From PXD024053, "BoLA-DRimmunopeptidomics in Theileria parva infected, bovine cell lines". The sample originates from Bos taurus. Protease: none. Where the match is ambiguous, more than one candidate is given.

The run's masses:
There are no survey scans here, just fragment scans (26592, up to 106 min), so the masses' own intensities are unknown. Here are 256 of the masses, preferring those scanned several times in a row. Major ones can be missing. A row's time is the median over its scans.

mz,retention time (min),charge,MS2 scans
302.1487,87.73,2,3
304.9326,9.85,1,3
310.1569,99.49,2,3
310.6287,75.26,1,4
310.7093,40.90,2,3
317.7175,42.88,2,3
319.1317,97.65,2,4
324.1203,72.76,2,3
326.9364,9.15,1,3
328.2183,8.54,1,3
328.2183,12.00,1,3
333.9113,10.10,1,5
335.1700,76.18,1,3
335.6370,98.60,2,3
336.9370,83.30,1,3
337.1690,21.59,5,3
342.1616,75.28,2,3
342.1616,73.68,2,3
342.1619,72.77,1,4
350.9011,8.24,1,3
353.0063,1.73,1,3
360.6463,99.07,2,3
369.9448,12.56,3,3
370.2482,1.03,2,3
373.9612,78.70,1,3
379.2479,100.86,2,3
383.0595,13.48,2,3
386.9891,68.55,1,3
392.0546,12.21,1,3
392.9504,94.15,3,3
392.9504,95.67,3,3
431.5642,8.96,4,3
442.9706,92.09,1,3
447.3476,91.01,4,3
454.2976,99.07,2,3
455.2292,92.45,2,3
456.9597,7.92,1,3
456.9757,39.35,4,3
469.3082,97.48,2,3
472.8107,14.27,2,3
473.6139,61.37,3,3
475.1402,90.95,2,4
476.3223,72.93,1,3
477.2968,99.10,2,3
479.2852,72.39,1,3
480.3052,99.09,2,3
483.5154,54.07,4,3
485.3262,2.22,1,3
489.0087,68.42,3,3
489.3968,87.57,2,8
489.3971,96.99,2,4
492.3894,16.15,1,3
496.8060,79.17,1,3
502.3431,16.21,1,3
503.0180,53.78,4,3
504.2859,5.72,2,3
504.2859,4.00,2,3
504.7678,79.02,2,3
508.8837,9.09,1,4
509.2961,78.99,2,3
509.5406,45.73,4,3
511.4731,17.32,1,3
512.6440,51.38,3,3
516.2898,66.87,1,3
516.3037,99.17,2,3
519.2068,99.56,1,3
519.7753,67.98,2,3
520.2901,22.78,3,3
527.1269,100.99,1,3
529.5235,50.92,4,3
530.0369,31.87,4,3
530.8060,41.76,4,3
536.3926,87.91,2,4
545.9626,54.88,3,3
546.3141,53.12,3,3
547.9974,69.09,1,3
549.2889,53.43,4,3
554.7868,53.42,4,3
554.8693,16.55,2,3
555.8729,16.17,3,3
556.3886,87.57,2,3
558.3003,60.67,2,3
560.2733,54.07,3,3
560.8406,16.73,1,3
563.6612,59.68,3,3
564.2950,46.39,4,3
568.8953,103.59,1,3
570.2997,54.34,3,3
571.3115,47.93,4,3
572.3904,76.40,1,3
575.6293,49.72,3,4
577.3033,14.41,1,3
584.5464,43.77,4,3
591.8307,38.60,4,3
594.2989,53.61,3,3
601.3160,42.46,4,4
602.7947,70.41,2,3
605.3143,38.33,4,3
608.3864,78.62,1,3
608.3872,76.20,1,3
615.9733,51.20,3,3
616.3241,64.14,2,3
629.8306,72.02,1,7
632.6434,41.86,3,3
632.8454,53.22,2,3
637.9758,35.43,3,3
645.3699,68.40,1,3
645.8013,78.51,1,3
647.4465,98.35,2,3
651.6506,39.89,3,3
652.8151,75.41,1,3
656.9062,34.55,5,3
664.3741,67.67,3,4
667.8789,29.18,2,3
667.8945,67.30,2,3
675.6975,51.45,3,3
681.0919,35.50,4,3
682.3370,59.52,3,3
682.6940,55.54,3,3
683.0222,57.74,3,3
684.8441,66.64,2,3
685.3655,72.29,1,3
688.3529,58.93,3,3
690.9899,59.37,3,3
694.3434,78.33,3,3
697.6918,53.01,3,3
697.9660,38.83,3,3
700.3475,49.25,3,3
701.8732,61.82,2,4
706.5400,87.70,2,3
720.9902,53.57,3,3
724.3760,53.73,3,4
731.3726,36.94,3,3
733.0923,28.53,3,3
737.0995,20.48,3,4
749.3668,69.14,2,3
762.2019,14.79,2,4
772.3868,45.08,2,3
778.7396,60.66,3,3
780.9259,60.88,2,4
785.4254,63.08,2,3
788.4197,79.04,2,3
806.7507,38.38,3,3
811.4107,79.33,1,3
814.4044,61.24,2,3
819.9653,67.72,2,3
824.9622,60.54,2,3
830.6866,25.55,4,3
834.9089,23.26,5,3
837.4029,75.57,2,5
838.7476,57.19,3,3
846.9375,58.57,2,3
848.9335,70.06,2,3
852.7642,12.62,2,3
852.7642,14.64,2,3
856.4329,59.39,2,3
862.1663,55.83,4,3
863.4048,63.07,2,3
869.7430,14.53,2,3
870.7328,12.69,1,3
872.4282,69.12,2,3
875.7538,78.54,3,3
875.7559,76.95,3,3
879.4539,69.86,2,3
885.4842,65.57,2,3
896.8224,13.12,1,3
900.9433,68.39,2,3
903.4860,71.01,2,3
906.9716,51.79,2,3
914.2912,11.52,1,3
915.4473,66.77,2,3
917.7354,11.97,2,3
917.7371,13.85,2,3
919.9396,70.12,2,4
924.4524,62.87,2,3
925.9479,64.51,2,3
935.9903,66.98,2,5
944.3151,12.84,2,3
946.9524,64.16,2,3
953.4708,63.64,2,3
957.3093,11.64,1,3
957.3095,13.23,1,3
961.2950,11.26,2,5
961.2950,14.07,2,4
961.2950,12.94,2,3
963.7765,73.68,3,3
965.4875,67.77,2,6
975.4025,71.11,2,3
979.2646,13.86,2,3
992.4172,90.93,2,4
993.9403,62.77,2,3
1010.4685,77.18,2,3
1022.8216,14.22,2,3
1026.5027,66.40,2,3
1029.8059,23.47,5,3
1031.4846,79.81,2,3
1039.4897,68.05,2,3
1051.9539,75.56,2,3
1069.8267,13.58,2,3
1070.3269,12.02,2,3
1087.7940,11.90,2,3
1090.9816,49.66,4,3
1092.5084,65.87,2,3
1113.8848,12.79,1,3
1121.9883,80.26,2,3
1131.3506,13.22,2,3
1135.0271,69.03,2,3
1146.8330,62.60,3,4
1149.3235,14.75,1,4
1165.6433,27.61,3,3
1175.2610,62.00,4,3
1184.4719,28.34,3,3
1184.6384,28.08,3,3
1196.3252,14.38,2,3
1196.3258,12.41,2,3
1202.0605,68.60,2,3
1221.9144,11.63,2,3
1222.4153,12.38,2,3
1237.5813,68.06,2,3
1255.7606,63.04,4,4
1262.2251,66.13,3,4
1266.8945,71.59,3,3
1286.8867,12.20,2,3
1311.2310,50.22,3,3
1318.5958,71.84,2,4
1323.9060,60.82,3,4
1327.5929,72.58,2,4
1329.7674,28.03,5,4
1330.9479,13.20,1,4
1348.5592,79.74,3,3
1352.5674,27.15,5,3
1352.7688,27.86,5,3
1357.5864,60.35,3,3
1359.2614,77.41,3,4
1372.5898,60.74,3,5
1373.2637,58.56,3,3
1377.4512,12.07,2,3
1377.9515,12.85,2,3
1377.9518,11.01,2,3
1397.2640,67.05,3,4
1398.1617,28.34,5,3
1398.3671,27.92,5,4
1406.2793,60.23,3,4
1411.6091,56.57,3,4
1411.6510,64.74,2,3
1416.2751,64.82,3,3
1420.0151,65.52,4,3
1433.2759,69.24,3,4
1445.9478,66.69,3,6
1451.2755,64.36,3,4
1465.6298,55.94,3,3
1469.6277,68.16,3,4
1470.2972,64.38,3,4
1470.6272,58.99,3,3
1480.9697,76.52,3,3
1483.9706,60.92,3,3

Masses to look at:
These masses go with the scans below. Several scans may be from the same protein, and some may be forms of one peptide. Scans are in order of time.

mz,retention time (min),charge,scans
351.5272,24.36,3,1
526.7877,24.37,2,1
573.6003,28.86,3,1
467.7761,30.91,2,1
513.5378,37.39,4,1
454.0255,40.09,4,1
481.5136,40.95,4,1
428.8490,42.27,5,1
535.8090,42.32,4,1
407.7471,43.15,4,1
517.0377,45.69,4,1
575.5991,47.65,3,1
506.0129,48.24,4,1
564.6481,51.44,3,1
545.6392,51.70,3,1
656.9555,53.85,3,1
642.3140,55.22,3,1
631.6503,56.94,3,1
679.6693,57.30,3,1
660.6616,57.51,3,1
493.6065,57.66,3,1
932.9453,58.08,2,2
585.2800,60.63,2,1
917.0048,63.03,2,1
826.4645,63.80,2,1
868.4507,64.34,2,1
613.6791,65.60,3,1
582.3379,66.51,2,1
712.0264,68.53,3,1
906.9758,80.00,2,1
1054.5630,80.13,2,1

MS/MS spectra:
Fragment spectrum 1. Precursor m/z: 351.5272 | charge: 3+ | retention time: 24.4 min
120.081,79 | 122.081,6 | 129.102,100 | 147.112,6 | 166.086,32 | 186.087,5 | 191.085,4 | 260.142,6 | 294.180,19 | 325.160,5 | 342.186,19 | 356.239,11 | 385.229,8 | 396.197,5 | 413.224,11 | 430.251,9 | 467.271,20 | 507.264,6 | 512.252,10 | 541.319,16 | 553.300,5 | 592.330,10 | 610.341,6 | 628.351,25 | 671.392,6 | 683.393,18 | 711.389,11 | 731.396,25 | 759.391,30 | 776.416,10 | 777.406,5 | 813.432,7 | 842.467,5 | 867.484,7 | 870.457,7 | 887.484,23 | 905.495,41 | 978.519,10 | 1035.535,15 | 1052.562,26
Candidates, best first:
  GQRAKSMKF, 99%
Annotated peaks:
m/z 120.081: imm. F
m/z 166.086: y1
m/z 186.087: b2
m/z 260.142: internal MK
m/z 294.180: y2
m/z 325.160: b3-NH3
m/z 342.186: b3
m/z 356.239: internal RAK
m/z 385.229: a4
m/z 396.197: b4-NH3
m/z 413.224: b4
m/z 512.252: y4
m/z 541.319: b5
m/z 610.341: b6-H2O
m/z 628.351: b6
m/z 711.389: y6
m/z 731.396: a7
m/z 759.391: b7
m/z 867.484: y7
m/z 870.457: b8-NH3
m/z 887.484: b8
m/z 978.519: y8-NH3
m/z 1052.562: precursor

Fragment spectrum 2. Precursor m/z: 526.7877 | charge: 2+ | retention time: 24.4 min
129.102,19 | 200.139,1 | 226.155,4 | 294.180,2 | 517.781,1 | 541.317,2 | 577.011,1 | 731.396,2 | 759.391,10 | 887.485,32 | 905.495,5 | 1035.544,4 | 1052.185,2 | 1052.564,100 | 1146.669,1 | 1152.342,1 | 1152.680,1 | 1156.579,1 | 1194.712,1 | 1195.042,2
The same neutral mass as scan 1, in a different charge state and at about the same time. Shared peaks include scan 1's b5, b7, b8 and y2.
Candidates, best first:
  GQRAKSMKF, 90%
Annotated peaks:
m/z 294.180: y2
m/z 517.781: precursor-H2O++
m/z 541.317: b5
m/z 731.396: a7
m/z 759.391: b7
m/z 887.485: b8
m/z 1052.564: precursor

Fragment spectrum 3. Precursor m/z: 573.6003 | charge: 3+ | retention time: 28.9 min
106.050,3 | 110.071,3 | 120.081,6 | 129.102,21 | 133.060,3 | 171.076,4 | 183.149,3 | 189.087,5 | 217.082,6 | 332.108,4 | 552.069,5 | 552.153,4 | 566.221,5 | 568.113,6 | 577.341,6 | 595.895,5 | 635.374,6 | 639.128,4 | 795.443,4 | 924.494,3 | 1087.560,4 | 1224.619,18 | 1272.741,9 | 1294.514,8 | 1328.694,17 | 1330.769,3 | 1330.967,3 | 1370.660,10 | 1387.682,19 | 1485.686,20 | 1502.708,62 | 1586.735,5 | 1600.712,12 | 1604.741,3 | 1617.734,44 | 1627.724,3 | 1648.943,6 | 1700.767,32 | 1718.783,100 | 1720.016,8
Candidates, best first:
  TDDYHYEKFKKMN, 99%
Annotated peaks:
m/z 110.071: imm. H
m/z 120.081: imm. F
m/z 133.060: y1
m/z 189.087: a2
m/z 217.082: b2
m/z 332.108: b3
m/z 924.494: y7
m/z 1087.560: y8
m/z 1224.619: y9
m/z 1370.660: y10-NH3
m/z 1387.682: y10
m/z 1485.686: y11-NH3
m/z 1502.708: y11
m/z 1586.735: b12
m/z 1600.712: y12-NH3
m/z 1617.734: y12
m/z 1718.783: precursor

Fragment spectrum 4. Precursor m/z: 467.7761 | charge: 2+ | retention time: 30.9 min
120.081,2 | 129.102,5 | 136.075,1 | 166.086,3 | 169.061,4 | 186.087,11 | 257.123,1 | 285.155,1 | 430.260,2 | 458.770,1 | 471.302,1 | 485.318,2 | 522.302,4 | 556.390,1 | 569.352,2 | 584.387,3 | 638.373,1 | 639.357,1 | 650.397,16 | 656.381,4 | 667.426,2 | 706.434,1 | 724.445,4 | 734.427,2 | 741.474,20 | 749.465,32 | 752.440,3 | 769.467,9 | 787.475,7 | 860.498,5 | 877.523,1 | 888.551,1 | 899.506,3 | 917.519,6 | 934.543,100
Candidates, best first:
  GQVKRSIF, 99%
Annotated peaks:
m/z 120.081: imm. F
m/z 166.086: y1
m/z 169.061: b2-NH3
m/z 186.087: b2
m/z 285.155: b3
m/z 430.260: y7-H2O++
m/z 458.770: precursor-H2O++
m/z 471.302: internal VKRS
m/z 485.318: internal KRSI
m/z 522.302: y4
m/z 569.352: b5
m/z 638.373: b6-H2O
m/z 639.357: b6-NH3
m/z 650.397: y5
m/z 656.381: b6
m/z 741.474: a7
m/z 749.465: y6
m/z 752.440: b7-NH3
m/z 769.467: b7
m/z 860.498: y7-NH3
m/z 877.523: y7
m/z 934.543: precursor

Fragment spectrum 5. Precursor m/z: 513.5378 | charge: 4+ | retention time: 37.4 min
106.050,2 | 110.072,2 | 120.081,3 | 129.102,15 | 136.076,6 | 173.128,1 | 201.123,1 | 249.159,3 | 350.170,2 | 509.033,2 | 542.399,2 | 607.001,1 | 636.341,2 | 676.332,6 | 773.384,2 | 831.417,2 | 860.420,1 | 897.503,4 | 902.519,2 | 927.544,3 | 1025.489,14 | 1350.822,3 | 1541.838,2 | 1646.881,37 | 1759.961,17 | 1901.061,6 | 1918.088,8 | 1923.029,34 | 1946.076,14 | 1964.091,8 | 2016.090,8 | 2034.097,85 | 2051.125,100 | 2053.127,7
Candidates, best first:
  KYIPNRGPLDKWRALHS, 90%
Annotated peaks:
m/z 106.050: y1
m/z 110.072: imm. H
m/z 136.076: imm. Y
m/z 509.033: precursor-H2O++++
m/z 897.503: y7
m/z 1646.881: y14
m/z 1759.961: y15
m/z 1918.088: a16
m/z 1923.029: y16
m/z 1946.076: b16
m/z 2051.125: precursor

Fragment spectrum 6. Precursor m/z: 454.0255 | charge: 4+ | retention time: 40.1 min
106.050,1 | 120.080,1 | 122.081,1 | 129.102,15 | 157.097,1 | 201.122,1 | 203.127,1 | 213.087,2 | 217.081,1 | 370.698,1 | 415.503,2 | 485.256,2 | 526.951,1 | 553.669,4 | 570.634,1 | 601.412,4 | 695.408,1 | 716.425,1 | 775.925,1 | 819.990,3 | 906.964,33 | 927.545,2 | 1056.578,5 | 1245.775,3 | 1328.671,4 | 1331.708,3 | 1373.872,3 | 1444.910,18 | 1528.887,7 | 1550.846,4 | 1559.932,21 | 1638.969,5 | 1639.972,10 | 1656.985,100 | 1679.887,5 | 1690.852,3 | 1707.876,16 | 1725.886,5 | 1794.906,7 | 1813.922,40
Candidates, best first:
  GVPDAKIRIFDLGRKK, 90%
Annotated peaks:
m/z 120.080: imm. F
m/z 129.102: a2
m/z 157.097: b2
m/z 213.087: internal PD
m/z 601.412: y5
m/z 819.990: y14-H2O++
m/z 1245.775: y10
m/z 1373.872: y11
m/z 1444.910: y12
m/z 1559.932: y13
m/z 1638.969: y14-H2O
m/z 1639.972: y14-NH3
m/z 1656.985: y14

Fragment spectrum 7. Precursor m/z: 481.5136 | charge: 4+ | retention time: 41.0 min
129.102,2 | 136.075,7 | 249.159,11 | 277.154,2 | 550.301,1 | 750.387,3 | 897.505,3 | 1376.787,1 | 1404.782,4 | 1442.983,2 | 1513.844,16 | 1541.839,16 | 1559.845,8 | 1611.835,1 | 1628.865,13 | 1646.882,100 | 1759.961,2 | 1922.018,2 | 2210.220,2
Relative to scan 5, the neutral mass is about 128.10 Da lighter. Shared peaks include scan 5's y7, y14 and y15.
Candidates, best first:
  YIPNRGPLDKWRALHS, 60%
Annotated peaks:
m/z 136.075: imm. Y
m/z 249.159: a2
m/z 277.154: b2
m/z 897.505: y7
m/z 1628.865: y14-H2O
m/z 1646.882: y14
m/z 1759.961: y15

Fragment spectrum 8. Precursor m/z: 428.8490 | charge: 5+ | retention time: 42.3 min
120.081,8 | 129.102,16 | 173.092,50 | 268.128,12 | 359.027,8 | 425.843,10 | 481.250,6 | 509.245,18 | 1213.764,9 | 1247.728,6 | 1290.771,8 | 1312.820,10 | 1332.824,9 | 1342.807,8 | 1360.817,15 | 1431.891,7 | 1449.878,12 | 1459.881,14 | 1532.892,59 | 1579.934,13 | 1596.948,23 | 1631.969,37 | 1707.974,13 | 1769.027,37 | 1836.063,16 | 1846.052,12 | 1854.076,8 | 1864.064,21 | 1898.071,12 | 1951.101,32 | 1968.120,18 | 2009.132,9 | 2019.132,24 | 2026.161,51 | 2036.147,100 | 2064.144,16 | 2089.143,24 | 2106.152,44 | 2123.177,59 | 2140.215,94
Candidates, best first:
  NKEHVIEALRRAKFKFPG, 90%
Annotated peaks:
m/z 120.081: imm. F
m/z 173.092: y2
m/z 481.250: a4
m/z 509.245: b4
m/z 1290.771: y11
m/z 1532.892: y13
m/z 1631.969: y14
m/z 1769.027: y15
m/z 1898.071: y16
m/z 1951.101: b16-NH3
m/z 1968.120: b16
m/z 2009.132: y17-NH3
m/z 2026.161: y17
m/z 2140.215: precursor

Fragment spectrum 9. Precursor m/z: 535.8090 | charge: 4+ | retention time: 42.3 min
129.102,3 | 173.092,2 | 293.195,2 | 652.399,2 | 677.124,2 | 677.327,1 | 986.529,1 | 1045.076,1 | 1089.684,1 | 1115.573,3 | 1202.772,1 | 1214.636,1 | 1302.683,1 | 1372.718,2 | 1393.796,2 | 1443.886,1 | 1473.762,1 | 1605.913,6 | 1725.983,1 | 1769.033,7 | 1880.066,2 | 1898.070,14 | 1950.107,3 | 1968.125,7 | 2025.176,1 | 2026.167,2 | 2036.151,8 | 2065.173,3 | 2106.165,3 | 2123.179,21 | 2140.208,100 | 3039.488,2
The same neutral mass as scan 8, at another charge and at about the same time. The peaks in common include that scan's b16, y2, y15, y16 and y17.
Candidates, best first:
  NKEHVIEALRRAKFKFPG, 90%
Annotated peaks:
m/z 173.092: y2
m/z 1769.033: y15
m/z 1880.066: y16-H2O
m/z 1898.070: y16
m/z 1950.107: b16-H2O
m/z 1968.125: b16
m/z 2026.167: y17
m/z 2065.173: b17
m/z 2140.208: precursor

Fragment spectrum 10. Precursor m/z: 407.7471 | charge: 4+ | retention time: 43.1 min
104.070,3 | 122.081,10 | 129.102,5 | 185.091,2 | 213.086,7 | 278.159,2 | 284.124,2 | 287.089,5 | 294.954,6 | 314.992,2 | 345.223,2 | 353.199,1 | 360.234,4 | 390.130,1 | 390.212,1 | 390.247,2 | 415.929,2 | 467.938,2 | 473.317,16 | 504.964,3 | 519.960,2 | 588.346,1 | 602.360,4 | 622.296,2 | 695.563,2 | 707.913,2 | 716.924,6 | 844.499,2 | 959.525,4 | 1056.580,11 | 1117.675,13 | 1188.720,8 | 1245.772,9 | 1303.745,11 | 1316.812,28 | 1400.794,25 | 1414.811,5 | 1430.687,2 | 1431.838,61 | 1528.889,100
Candidates, best first:
  VPDAKIRIFDLGRK, 99%
Annotated peaks:
m/z 129.102: y1-H2O
m/z 185.091: internal PD-CO
m/z 213.086: internal PD
m/z 284.124: internal PDA
m/z 360.234: y3
m/z 415.929: y10+++
m/z 473.317: y4
m/z 588.346: y5
m/z 707.913: y12-NH3++
m/z 1117.675: y9
m/z 1245.772: y10
m/z 1316.812: y11
m/z 1414.811: y12-NH3
m/z 1431.838: y12
m/z 1528.889: y13

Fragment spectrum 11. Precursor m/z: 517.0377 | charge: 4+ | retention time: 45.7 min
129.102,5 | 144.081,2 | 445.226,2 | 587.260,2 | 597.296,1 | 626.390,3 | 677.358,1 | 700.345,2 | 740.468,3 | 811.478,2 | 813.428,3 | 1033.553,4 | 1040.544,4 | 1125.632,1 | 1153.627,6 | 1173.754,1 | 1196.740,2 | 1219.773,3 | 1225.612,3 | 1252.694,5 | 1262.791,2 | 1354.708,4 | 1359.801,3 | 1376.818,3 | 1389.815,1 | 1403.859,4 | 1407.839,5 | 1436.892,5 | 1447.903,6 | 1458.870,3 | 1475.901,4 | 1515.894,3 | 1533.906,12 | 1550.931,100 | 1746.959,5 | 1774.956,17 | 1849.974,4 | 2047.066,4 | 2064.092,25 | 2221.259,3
Candidates, best first:
  SKGTGRIPDQLVILDMKHG, 90%
Annotated peaks:
m/z 587.260: y5
m/z 700.345: y6
m/z 813.428: y7
m/z 1040.544: b10
m/z 1125.632: a11
m/z 1153.627: b11
m/z 1252.694: b12
m/z 1774.956: y16-H2O
m/z 1849.974: y17
Probable co-eluting peptide: NGKLRLEPLKLNVG [z=3] - y7 740.468, b7 811.478, b11 1262.791, y13 1436.892, b13 1475.901

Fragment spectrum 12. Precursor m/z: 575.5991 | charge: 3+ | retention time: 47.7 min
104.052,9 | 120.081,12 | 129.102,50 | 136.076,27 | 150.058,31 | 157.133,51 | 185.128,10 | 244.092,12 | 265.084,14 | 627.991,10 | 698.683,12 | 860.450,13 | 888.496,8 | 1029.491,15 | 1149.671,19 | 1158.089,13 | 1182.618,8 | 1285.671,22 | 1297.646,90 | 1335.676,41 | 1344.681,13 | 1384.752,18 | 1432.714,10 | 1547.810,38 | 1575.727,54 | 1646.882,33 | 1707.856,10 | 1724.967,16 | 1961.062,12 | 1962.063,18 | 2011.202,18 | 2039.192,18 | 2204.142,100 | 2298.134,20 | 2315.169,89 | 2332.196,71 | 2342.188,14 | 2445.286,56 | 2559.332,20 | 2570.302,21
Candidates, best first:
  ATKGKFAFTTEDYDM, 90%
Annotated peaks:
m/z 104.052: imm. M
m/z 120.081: imm. F
m/z 136.076: imm. Y
m/z 150.058: y1
m/z 265.084: y2
m/z 1182.618: b11
m/z 1297.646: b12
m/z 1575.727: b14

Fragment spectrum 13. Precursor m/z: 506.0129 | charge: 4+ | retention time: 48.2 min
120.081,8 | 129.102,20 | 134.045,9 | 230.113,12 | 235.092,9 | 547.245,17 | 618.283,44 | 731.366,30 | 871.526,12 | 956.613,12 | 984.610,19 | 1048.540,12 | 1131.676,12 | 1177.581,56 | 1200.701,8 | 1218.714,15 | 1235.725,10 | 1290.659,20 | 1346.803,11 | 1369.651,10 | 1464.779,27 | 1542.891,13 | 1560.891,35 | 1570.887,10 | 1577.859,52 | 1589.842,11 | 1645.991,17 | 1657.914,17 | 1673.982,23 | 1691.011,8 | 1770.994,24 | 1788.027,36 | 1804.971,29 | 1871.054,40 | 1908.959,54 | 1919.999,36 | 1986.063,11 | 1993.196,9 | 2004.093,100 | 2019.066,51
Candidates, best first:
  KDKAQSVYQELLAQEDR, 90%
Annotated peaks:
m/z 547.245: y4
m/z 618.283: y5
m/z 731.366: y6
m/z 1048.540: b9
m/z 1177.581: b10
m/z 1290.659: b11
Probable co-eluting peptide: SRRKLMVIFSKVDLNTD [z=4] - y1 134.045, y2 235.092, b7 871.526, b8 984.610, b9 1131.676, b10 1218.714, b11 1346.803, b13 1560.891, b14 1673.982, b15 1788.027

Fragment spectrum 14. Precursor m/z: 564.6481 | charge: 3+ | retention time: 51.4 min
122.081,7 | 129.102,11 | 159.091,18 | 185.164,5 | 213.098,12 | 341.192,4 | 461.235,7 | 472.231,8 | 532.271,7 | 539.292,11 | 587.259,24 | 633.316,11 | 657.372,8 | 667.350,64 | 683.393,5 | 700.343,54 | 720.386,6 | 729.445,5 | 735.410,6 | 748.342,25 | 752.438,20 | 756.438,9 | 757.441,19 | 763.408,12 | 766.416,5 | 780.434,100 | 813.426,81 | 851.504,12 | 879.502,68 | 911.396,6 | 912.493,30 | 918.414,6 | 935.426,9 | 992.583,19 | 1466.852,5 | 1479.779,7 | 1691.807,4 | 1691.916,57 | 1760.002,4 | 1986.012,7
Against scan 11, this peptide measures about 373.20 Da lighter. Recurring here: scan 11's y5, y6 and y7. Shifted by that mass: scan 11's b10 to 667.350 (b6 here), b11 to 780.434 (b7 here), b12 to 879.502 (b8 here).
Candidates, best first:
  GRIPDQLVILDMKHG, 99%
Annotated peaks:
m/z 213.098: y2
m/z 341.192: y3
m/z 472.231: y4
m/z 539.292: b5
m/z 587.259: y5
m/z 667.350: b6
m/z 700.343: y6
m/z 752.438: a7
m/z 763.408: b7-NH3
m/z 780.434: b7
m/z 813.426: y7
m/z 851.504: a8
m/z 879.502: b8
m/z 912.493: y8
m/z 992.583: b9
m/z 1691.916: precursor
Probable co-eluting peptide: GPIKFNVWDTAGQEK [z=3] - y4 461.235, y5 532.271, y6 633.316, b6 657.372, y7 748.342, b7 756.438

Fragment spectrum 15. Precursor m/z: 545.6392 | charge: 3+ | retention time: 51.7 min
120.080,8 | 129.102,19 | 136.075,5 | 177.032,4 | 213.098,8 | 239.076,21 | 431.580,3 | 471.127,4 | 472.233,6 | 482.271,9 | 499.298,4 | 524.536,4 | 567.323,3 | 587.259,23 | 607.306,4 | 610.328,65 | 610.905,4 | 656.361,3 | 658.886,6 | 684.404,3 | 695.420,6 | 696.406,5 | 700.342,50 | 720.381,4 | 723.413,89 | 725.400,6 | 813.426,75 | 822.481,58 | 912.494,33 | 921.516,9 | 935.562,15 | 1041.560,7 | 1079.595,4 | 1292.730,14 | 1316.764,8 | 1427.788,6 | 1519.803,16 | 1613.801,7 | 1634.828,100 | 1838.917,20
Compared with scan 14, the neutral mass is about 57.03 Da lighter. Recurring here: scan 14's y2, y4, y5, y6, y7 and y8. Moved by the same mass: scan 14's b5 to 482.271 (b4 here), b6 to 610.328 (b5 here), b7 to 723.413 (b6 here), b8 to 822.481 (b7 here), b9 to 935.562 (b8 here).
Candidates, best first:
  RIPDQLVILDMKHG, 99%
Annotated peaks:
m/z 213.098: y2
m/z 472.233: y4
m/z 482.271: b4
m/z 587.259: y5
m/z 610.328: b5
m/z 695.420: a6
m/z 700.342: y6
m/z 723.413: b6
m/z 813.426: y7
m/z 822.481: b7
m/z 912.494: y8
m/z 935.562: b8

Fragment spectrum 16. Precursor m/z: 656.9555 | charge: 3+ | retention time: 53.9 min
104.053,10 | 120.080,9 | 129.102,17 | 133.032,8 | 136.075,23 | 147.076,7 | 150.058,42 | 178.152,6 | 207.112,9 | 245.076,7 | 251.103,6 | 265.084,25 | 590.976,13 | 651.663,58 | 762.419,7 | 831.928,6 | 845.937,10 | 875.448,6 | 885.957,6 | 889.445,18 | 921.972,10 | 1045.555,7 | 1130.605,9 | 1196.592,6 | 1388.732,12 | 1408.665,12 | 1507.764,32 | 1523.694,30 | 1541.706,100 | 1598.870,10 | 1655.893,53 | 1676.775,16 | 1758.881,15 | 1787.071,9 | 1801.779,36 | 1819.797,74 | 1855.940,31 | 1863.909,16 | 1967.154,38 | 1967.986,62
Against scan 12, the neutral mass is about 244.07 Da heavier. Shared peaks include scan 12's y1 and y2. Shifted by that mass: that scan's b12 to 1541.706 (b14 here), b14 to 1819.797 (b16 here).
Candidates, best first:
  EDATKGKFAFTTEDYDM, 90%
Annotated peaks:
m/z 104.053: imm. M
m/z 120.080: imm. F
m/z 136.075: imm. Y
m/z 150.058: y1
m/z 245.076: b2
m/z 265.084: y2
m/z 1196.592: b11
m/z 1408.665: b13-H2O
m/z 1523.694: b14-H2O
m/z 1541.706: b14
m/z 1801.779: b16-H2O
m/z 1819.797: b16

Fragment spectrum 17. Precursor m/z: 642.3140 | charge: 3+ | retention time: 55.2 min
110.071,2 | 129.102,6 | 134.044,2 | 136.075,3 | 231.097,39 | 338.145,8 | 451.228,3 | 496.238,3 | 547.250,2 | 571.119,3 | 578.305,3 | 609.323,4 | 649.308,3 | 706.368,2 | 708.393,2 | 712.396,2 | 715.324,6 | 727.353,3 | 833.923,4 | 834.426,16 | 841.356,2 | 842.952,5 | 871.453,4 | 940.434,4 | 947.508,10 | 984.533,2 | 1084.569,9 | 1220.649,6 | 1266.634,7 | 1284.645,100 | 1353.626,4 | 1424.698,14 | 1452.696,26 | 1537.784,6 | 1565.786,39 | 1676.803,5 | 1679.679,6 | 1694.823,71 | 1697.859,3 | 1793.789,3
Candidates, best first:
  KGSQYWRFQDGVLEPD, 90%
Annotated peaks:
m/z 134.044: y1
m/z 136.075: imm. Y
m/z 231.097: y2
m/z 547.250: b5-NH3
m/z 1353.626: b11
m/z 1424.698: a12
m/z 1452.696: b12
m/z 1537.784: a13
m/z 1565.786: b13
m/z 1676.803: b14-H2O
m/z 1694.823: b14
Probable co-eluting peptide: VDGKDEAPQLYVLYEKG [z=3] - y4 496.238, y5 609.323, y6 708.393, b7 715.324, y7 871.453, b9 940.434, y8 984.533

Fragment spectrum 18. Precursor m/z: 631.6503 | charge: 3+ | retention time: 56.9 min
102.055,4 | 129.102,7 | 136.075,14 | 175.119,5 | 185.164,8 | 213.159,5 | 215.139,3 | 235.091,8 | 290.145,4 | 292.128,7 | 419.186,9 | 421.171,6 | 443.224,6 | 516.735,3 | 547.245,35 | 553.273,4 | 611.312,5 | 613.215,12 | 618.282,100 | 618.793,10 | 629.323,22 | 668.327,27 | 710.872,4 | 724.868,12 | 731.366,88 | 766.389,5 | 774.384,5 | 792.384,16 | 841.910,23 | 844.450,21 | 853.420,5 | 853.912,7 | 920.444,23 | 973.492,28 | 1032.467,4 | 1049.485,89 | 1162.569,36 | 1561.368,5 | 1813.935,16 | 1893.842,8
Against scan 13, this peptide measures about 128.09 Da lighter. Shared peaks include that scan's y4, y5 and y6. Moved by the same mass: scan 13's b9 to 920.444 (b8 here), b10 to 1049.485 (b9 here), b11 to 1162.569 (b10 here).
Candidates, best first:
  DKAQSVYQELLAQEDR, 98%
Annotated peaks:
m/z 102.055: imm. E
m/z 136.075: imm. Y
m/z 175.119: y1
m/z 290.145: y2
m/z 292.128: internal YQ
m/z 419.186: y3
m/z 421.171: internal YQE
m/z 443.224: b4
m/z 516.735: b9-NH3++
m/z 547.245: y4
m/z 611.312: b6-H2O
m/z 618.282: y5
m/z 629.323: b6
m/z 731.366: y6
m/z 792.384: b7
m/z 844.450: y7
m/z 920.444: b8
m/z 973.492: y8
m/z 1032.467: b9-NH3
m/z 1049.485: b9
m/z 1162.569: b10

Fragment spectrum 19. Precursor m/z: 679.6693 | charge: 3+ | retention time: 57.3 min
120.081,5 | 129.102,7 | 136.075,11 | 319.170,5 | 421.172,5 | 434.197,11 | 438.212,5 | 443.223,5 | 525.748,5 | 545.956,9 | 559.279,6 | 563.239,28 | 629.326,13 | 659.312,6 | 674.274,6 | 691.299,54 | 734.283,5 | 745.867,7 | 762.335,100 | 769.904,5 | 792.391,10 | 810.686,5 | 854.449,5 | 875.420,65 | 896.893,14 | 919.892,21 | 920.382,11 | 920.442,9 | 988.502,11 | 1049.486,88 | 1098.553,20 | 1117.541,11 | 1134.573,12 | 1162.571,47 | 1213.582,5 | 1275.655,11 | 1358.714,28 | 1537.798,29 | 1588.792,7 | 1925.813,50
Compared with scan 18, this peptide measures about 144.06 Da heavier. Recurring here: that scan's b4, b6, b7, b8, b9 and b10. Moved by the same mass: that scan's y1 to 319.170 (y3 here), y2 to 434.197 (y4 here), y3 to 563.239 (y5 here), y4 to 691.299 (y6 here), y5 to 762.335 (y7 here).
Candidates, best first:
  DKAQSVYQELLAQEDRSG, 99%
Annotated peaks:
m/z 136.075: imm. Y
m/z 319.170: y3
m/z 421.172: internal YQE
m/z 434.197: y4
m/z 438.212: y8++
m/z 443.223: b4
m/z 559.279: y10++
m/z 563.239: y5
m/z 629.326: b6
m/z 674.274: y6-NH3
m/z 691.299: y6
m/z 762.335: y7
m/z 792.391: b7
m/z 875.420: y8
m/z 920.442: b8
m/z 988.502: y9
m/z 1049.486: b9
m/z 1117.541: y10
m/z 1134.573: a10
m/z 1162.571: b10
m/z 1275.655: b11

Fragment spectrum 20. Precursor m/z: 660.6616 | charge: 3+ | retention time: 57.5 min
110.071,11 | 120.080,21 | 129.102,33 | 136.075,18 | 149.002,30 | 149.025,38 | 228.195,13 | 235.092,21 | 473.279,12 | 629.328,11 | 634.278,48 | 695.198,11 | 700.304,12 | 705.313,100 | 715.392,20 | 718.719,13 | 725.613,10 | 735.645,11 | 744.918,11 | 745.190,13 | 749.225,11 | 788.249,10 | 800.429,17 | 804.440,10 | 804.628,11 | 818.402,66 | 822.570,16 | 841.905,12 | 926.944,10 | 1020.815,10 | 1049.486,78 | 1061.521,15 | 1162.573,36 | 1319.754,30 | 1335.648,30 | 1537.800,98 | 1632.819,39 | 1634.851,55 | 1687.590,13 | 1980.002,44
Compared with scan 19, this peptide measures about 57.02 Da lighter. Recurring here: scan 19's b6, b9 and b10. Shifted by that mass: that scan's y6 to 634.278 (y5 here), y7 to 705.313 (y6 here), y8 to 818.402 (y7 here).
Candidates, best first:
  DKAQSVYQELLAQEDRS, 90%
Annotated peaks:
m/z 136.075: imm. Y
m/z 629.328: b6
m/z 634.278: y5
m/z 705.313: y6
m/z 818.402: y7
m/z 1049.486: b9
m/z 1162.573: b10

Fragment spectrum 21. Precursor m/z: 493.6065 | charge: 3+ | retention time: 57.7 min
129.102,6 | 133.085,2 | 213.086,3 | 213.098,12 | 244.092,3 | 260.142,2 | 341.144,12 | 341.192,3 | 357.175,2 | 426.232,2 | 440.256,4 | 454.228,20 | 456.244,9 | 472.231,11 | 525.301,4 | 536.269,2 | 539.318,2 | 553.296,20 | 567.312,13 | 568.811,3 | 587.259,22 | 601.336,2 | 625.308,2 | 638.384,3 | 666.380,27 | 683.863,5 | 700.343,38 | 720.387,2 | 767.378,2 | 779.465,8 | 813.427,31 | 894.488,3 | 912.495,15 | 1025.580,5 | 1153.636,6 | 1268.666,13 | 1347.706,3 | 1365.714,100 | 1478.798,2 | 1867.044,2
Against scan 15, this peptide measures about 156.10 Da lighter. Recurring here: scan 15's y2, y4, y5, y6, y7 and y8. Moved by the same mass: scan 15's b5 to 454.228 (b4 here), b6 to 567.312 (b5 here), b7 to 666.380 (b6 here), b8 to 779.465 (b7 here).
Candidates, best first:
  IPDQLVILDMKHG, 99%
Annotated peaks:
m/z 213.086: internal PD
m/z 213.098: y2
m/z 244.092: internal DQ
m/z 260.142: internal MK
m/z 341.144: internal PDQ
m/z 341.192: y3
m/z 357.175: internal DQL
m/z 426.232: a4
m/z 454.228: b4
m/z 456.244: internal DQLV
m/z 472.231: y4
m/z 539.318: a5
m/z 553.296: internal PDQLV
m/z 567.312: b5
m/z 568.811: y10-NH3++
m/z 587.259: y5
m/z 638.384: a6
m/z 666.380: b6
m/z 700.343: y6
m/z 779.465: b7
m/z 813.427: y7
m/z 894.488: y8-H2O
m/z 912.495: y8
m/z 1025.580: y9
m/z 1153.636: y10
m/z 1268.666: y11
m/z 1347.706: y12-H2O
m/z 1365.714: y12
m/z 1478.798: precursor

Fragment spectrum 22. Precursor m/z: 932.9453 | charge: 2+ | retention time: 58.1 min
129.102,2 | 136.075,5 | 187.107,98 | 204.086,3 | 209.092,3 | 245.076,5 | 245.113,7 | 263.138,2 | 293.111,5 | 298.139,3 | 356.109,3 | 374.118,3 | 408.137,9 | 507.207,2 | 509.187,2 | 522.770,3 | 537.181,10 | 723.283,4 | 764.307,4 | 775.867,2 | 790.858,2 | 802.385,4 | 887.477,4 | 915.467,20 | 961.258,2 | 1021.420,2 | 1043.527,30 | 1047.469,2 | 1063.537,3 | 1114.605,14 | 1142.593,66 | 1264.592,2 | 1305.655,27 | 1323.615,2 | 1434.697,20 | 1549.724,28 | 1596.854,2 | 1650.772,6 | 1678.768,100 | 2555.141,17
Candidates, best first:
  GLDTMRQIQVYEDEPA, 99%
Annotated peaks:
m/z 136.075: imm. Y
m/z 187.107: y2
m/z 245.076: internal ED
m/z 263.138: internal VY
m/z 293.111: internal YE
m/z 298.139: y3-H2O
m/z 356.109: internal EDE-H2O
m/z 374.118: internal EDE
m/z 408.137: internal YED
m/z 507.207: internal VYED
m/z 537.181: internal YEDE
m/z 723.283: y6
m/z 802.385: b7
m/z 887.477: a8
m/z 915.467: b8
m/z 1043.527: b9
m/z 1114.605: a10
m/z 1142.593: b10
m/z 1305.655: b11
m/z 1434.697: b12
m/z 1549.724: b13
m/z 1650.772: a14
m/z 1678.768: b14

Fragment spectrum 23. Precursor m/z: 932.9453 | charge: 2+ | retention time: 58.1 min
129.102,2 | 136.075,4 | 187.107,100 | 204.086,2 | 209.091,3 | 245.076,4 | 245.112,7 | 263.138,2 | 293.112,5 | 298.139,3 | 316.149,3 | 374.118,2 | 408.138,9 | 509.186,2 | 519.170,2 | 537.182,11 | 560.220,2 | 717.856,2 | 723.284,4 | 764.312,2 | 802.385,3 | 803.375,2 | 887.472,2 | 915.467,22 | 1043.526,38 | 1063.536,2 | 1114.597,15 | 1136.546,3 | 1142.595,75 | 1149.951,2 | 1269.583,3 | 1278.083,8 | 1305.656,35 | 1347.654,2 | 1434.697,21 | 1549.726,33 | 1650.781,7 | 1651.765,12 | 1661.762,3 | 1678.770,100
The same precursor as scan 22 and at about the same time. Shared peaks include that scan's b9, b10, b11, b12, b13, b14, y2 and y6.
Candidates, best first:
  GLDTMRQIQVYEDEPA, 99%
Annotated peaks:
m/z 136.075: imm. Y
m/z 187.107: y2
m/z 245.076: internal ED
m/z 263.138: internal VY
m/z 293.112: internal YE
m/z 298.139: y3-H2O
m/z 316.149: y3
m/z 374.118: internal EDE
m/z 408.138: internal YED
m/z 537.182: internal YEDE
m/z 560.220: y5
m/z 717.856: b12++
m/z 723.284: y6
m/z 802.385: b7
m/z 887.472: a8
m/z 915.467: b8
m/z 1043.526: b9
m/z 1114.597: a10
m/z 1142.595: b10
m/z 1305.656: b11
m/z 1347.654: y11
m/z 1434.697: b12
m/z 1549.726: b13
m/z 1650.781: a14
m/z 1678.770: b14

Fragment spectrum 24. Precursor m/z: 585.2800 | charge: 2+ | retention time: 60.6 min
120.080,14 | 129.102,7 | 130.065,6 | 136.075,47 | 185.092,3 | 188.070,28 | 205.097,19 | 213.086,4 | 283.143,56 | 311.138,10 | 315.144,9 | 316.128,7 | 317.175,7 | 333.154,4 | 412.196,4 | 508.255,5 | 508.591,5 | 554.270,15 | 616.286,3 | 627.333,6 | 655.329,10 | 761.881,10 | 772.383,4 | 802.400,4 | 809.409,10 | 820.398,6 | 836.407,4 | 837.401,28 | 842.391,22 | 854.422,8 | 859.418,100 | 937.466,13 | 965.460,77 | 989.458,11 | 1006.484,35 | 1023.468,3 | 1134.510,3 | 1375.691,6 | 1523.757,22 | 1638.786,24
Candidates, best first:
  YFSRPWQW, 98%
Annotated peaks:
m/z 120.080: imm. F
m/z 136.075: imm. Y
m/z 205.097: y1
m/z 283.143: a2
m/z 311.138: b2
m/z 315.144: y2-H2O
m/z 316.128: y2-NH3
m/z 333.154: y2
m/z 412.196: internal PWQ
m/z 554.270: b4
m/z 616.286: y4
m/z 772.383: y5
m/z 809.409: a6
m/z 837.401: b6
m/z 842.391: y6-NH3
m/z 859.418: y6
m/z 937.466: a7
m/z 965.460: b7
m/z 989.458: y7-NH3
m/z 1006.484: y7

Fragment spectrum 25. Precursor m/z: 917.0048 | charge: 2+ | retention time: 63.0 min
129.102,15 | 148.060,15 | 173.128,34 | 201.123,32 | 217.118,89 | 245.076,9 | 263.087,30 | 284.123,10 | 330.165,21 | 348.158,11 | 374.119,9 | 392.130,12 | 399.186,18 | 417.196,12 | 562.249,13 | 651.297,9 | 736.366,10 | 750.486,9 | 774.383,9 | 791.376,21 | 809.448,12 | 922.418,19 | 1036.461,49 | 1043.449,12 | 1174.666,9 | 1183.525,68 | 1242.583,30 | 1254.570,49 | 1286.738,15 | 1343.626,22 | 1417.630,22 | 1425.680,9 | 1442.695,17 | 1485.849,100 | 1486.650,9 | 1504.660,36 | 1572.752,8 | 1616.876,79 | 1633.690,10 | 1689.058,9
Candidates, best first:
  GPEPNQLKPLVIQAMPT, 90%
Annotated peaks:
m/z 217.118: y2
m/z 284.123: b3
m/z 348.158: y3
m/z 736.366: b7
m/z 1286.738: b12
m/z 1485.849: b14
m/z 1616.876: b15
Probable co-eluting peptide: SLESYAFNMKATVEDE [z=2] - y1 148.060, b2 201.123, y2 263.087, b3 330.165, y3 392.130, b4 417.196, b6 651.297, y7 791.376, y8 922.418, y9 1036.461, b9 1043.449, y10 1183.525, b11 1242.583, y11 1254.570, b12 1343.626, y12 1417.630, b13 1442.695, y13 1504.660

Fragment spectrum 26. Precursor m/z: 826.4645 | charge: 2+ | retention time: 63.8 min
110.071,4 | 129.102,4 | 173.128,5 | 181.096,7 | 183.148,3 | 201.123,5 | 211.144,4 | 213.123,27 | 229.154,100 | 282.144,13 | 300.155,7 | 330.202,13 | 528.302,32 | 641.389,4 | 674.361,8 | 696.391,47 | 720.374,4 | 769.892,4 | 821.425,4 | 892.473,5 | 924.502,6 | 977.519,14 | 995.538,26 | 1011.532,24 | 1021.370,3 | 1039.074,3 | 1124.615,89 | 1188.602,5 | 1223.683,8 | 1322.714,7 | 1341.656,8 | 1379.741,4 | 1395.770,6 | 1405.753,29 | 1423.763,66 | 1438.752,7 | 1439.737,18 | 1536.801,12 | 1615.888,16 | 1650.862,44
Candidates, best first:
  SIVEPKDEILPTTPI, 90%
Annotated peaks:
m/z 173.128: a2
m/z 201.123: b2
m/z 211.144: y2-H2O
m/z 229.154: y2
m/z 282.144: internal PTT-H2O
m/z 300.155: internal PTT
m/z 330.202: y3
m/z 528.302: y5
m/z 641.389: y6
m/z 696.391: internal PKDEIL
m/z 1011.532: b9
m/z 1124.615: b10
m/z 1223.683: y11
m/z 1322.714: b12
m/z 1395.770: a13
m/z 1405.753: b13-H2O
m/z 1423.763: b13

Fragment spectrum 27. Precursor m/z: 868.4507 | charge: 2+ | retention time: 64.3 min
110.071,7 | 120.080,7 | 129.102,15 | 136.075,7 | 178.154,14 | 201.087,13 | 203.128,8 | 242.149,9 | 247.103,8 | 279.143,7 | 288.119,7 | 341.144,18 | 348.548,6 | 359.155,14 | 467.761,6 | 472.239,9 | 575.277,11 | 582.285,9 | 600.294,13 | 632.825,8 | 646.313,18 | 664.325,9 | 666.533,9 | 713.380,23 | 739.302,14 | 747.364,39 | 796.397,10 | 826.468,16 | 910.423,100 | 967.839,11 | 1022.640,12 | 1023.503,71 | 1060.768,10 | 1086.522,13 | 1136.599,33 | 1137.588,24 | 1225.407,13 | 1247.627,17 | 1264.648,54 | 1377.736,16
Candidates, best first:
  AESALQLLYTAKEAGGN, 99%
Annotated peaks:
m/z 136.075: imm. Y
m/z 201.087: b2
m/z 242.149: internal LQ
m/z 247.103: y3
m/z 288.119: b3
m/z 341.144: b4-H2O
m/z 359.155: b4
m/z 472.239: b5
m/z 575.277: y6
m/z 582.285: b6-H2O
m/z 600.294: b6
m/z 632.825: y12++
m/z 646.313: y7
m/z 713.380: b7
m/z 747.364: y8
m/z 826.468: b8
m/z 910.423: y9
m/z 1023.503: y10
m/z 1136.599: y11
m/z 1247.627: y12-NH3
m/z 1264.648: y12
m/z 1377.736: y13

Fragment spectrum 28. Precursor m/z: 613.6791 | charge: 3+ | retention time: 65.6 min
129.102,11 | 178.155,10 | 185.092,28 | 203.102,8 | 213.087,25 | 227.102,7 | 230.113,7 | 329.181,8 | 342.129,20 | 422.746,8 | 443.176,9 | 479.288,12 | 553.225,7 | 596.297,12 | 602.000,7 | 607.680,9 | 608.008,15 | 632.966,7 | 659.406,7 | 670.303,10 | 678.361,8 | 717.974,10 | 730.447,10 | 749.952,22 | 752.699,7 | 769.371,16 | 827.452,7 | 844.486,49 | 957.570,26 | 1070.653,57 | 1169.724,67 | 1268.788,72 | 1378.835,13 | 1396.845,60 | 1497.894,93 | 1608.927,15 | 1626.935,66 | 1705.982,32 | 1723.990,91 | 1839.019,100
Candidates, best first:
  DPETQVVLINAVKDVAK, 99%
Annotated peaks:
m/z 129.102: y1-H2O
m/z 185.092: a2
m/z 213.087: b2
m/z 227.102: internal PE
m/z 230.113: internal TQ
m/z 329.181: internal TQV
m/z 342.129: b3
m/z 422.746: y8++
m/z 443.176: b4
m/z 479.288: y9++
m/z 553.225: b5-H2O
m/z 608.008: precursor-NH3+++
m/z 659.406: y6
m/z 670.303: b6
m/z 730.447: y7
m/z 769.371: b7
m/z 844.486: y8
m/z 957.570: y9
m/z 1070.653: y10
m/z 1169.724: y11
m/z 1268.788: y12
m/z 1378.835: y13-H2O
m/z 1396.845: y13
m/z 1497.894: y14
m/z 1608.927: y15-H2O
m/z 1626.935: y15
m/z 1705.982: y16-H2O
m/z 1723.990: y16
m/z 1839.019: precursor

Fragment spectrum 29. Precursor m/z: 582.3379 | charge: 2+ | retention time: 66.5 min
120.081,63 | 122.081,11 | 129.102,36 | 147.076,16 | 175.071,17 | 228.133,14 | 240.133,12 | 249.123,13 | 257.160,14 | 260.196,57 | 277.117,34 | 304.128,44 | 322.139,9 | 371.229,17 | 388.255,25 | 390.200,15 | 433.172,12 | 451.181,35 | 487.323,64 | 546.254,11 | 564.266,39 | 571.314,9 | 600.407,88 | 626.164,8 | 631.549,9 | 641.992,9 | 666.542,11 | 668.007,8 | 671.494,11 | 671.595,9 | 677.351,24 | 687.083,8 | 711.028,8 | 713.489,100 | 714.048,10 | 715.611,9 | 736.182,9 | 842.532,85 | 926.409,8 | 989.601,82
Candidates, best first:
  SSFELIVQKL, 99%
Annotated peaks:
m/z 120.081: imm. F
m/z 147.076: a2
m/z 175.071: b2
m/z 228.133: internal VQ
m/z 249.123: internal FE-CO
m/z 257.160: internal QK
m/z 260.196: y2
m/z 277.117: internal FE
m/z 304.128: b3-H2O
m/z 322.139: b3
m/z 371.229: y3-NH3
m/z 388.255: y3
m/z 390.200: internal FEL
m/z 433.172: b4-H2O
m/z 451.181: b4
m/z 487.323: y4
m/z 546.254: b5-H2O
m/z 564.266: b5
m/z 600.407: y5
m/z 677.351: b6
m/z 713.489: y6
m/z 842.532: y7
m/z 989.601: y8

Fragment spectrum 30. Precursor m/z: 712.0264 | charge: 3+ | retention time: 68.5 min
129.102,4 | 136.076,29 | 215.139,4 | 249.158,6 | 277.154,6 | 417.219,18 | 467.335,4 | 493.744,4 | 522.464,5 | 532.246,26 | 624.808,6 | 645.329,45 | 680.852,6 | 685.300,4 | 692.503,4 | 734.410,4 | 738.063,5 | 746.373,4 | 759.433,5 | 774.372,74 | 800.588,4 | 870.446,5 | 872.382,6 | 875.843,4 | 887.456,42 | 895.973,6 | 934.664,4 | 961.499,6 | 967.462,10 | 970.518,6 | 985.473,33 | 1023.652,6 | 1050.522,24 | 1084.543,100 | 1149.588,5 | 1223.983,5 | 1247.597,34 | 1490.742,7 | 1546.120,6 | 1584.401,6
Candidates, best first:
  DPMDIRGSIVYLEIDNRQ, 99%
Annotated peaks:
m/z 136.076: imm. Y
m/z 249.158: internal YL-CO
m/z 277.154: internal YL
m/z 417.219: y3
m/z 532.246: y4
m/z 645.329: y5
m/z 680.852: b12++
m/z 774.372: y6
m/z 872.382: b8
m/z 887.456: y7
m/z 895.973: y15++
m/z 961.499: y16++
m/z 967.462: b9-H2O
m/z 985.473: b9
m/z 1050.522: y8
m/z 1084.543: b10
m/z 1149.588: y9
m/z 1247.597: b11

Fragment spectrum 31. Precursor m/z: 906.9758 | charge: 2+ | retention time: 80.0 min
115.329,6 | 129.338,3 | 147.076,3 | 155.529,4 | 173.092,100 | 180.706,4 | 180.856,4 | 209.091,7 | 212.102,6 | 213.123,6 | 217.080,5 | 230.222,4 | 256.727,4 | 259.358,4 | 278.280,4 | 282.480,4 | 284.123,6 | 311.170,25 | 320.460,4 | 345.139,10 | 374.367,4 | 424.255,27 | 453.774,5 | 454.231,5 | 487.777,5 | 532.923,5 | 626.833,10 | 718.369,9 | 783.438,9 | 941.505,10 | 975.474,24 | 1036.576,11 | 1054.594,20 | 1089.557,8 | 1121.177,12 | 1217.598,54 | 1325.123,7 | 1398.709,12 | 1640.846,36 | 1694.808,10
Candidates, best first:
  NPVIPYVGTISEQLEPG, 99%
Annotated peaks:
m/z 173.092: y2
m/z 212.102: b2
m/z 217.080: internal SE
m/z 284.123: y3-H2O
m/z 311.170: b3
m/z 345.139: internal SEQ
m/z 424.255: b4
m/z 783.438: b7
m/z 941.505: b9
m/z 1036.576: b10-H2O
m/z 1054.594: b10
m/z 1398.709: b13
m/z 1640.846: b15

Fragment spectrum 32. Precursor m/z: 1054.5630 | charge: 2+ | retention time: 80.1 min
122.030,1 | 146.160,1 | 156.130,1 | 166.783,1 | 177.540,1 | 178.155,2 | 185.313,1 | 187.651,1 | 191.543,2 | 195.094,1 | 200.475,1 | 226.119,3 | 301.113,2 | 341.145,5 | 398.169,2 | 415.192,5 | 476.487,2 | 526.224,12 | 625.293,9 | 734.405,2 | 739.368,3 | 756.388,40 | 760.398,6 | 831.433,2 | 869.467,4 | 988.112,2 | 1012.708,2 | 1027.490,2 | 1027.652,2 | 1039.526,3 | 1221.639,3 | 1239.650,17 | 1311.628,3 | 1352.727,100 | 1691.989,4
Candidates, best first:
  [Gln->pyro-Glu]-QPLGPGNLAAHTVLPQDGQVL, 90%
Annotated peaks:
m/z 226.119: internal PQ
m/z 301.113: internal QDG
m/z 341.145: internal PQD
m/z 398.169: internal PQDG
m/z 526.224: internal PQDGQ
m/z 625.293: internal PQDGQV
m/z 739.368: y7-NH3
m/z 756.388: y7
m/z 760.398: b8
m/z 831.433: b9
m/z 869.467: y8
m/z 1039.526: b11
m/z 1221.639: b13-H2O
m/z 1239.650: b13
m/z 1352.727: b14

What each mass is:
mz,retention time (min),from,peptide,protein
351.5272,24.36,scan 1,GQRAKSMKF,RPS3
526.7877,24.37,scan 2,GQRAKSMKF,RPS3
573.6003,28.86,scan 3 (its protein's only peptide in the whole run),TDDYHYEKFKKMN,C11H9orf78 (rests on one peptide)
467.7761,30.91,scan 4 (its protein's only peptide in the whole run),GQVKRSIF,SMNDC1 (rests on one peptide)
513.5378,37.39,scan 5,KYIPNRGPLDKWRALHS,RPL10
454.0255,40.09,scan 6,GVPDAKIRIFDLGRKK,RPL10 (or a close relative)
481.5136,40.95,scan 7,YIPNRGPLDKWRALHS (uncertain),"RPL10, if the peptide is right"
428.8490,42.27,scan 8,NKEHVIEALRRAKFKFPG,RPL10 (or a close relative)
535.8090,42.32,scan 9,NKEHVIEALRRAKFKFPG,RPL10 (or a close relative)
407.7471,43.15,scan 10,VPDAKIRIFDLGRK,RPL10 (or a close relative)
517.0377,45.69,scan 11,SKGTGRIPDQLVILDMKHG,TMED10
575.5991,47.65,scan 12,ATKGKFAFTTEDYDM,TMED10
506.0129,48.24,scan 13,KDKAQSVYQELLAQEDR,APOB
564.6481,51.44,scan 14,GRIPDQLVILDMKHG,TMED10
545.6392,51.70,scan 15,RIPDQLVILDMKHG,TMED10
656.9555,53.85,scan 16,EDATKGKFAFTTEDYDM,TMED10
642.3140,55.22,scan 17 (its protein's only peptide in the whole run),KGSQYWRFQDGVLEPD,VTN (rests on one peptide)
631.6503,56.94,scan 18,DKAQSVYQELLAQEDR,APOB
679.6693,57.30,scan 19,DKAQSVYQELLAQEDRSG,APOB
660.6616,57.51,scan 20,DKAQSVYQELLAQEDRS,APOB
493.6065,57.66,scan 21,IPDQLVILDMKHG,TMED10
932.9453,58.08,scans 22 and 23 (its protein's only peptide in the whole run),GLDTMRQIQVYEDEPA,IL1RAP (rests on one peptide)
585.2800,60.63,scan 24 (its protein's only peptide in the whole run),YFSRPWQW,RBBP9 (rests on one peptide)
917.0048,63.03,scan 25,GPEPNQLKPLVIQAMPT,KPNB1
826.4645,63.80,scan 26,SIVEPKDEILPTTPI,RPS3
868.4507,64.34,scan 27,AESALQLLYTAKEAGGN,TLN1
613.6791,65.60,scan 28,DPETQVVLINAVKDVAK,TLN1
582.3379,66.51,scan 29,SSFELIVQKL,KPNB1
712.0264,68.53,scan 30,DPMDIRGSIVYLEIDNRQ,NOTCH1
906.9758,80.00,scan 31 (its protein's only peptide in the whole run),NPVIPYVGTISEQLEPG,LGALS8 (rests on one peptide)
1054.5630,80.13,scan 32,[Gln->pyro-Glu]-QPLGPGNLAAHTVLPQDGQVL,NOTCH1

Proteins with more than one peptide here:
- Scans 1, 2 and 26: 2 peptides of Small ribosomal subunit protein uS3 (RPS3, Q3T169). These scans cover residues 144-152 and 209-223 of its 243 residues.
- Scans 5, 6, 8, 9 and 10: 4 peptides of Large ribosomal subunit protein uL16 (RPL10, Q9XSI3). These scans cover residues 25-40, 144-161 and 198-214 of its 214 residues. 3 of the peptides could also come from a close relative. Scan 7 may belong here too.
- Scans 11, 12, 14, 15, 16 and 21: 6 peptides of Transmembrane emp24 domain-containing protein 10 (TMED10, Q5E971). These scans cover residues 88-104 and 111-129 of its 219 residues.
- Scans 13, 18, 19 and 20: 4 peptides of Apolipoprotein B (APOB, E1BNR0). These scans cover residues 4138-4156 of its 4567 residues.
- Scans 25 and 29: 2 peptides of Importin subunit beta-1 (KPNB1, E1BFV0). These scans cover residues 396-412 and 501-510 of its 876 residues.
- Scans 27 and 28: 2 peptides of Talin 1 (TLN1, A0AAA9RW41). These scans cover residues 1786-1802 and 2090-2106 of its 2558 residues.
- Scans 30 and 32: 2 peptides of Neurogenic locus notch homolog protein 1 (NOTCH1, F1MSM3). These scans cover residues 1656-1673 and 2416-2436 of its 2533 residues.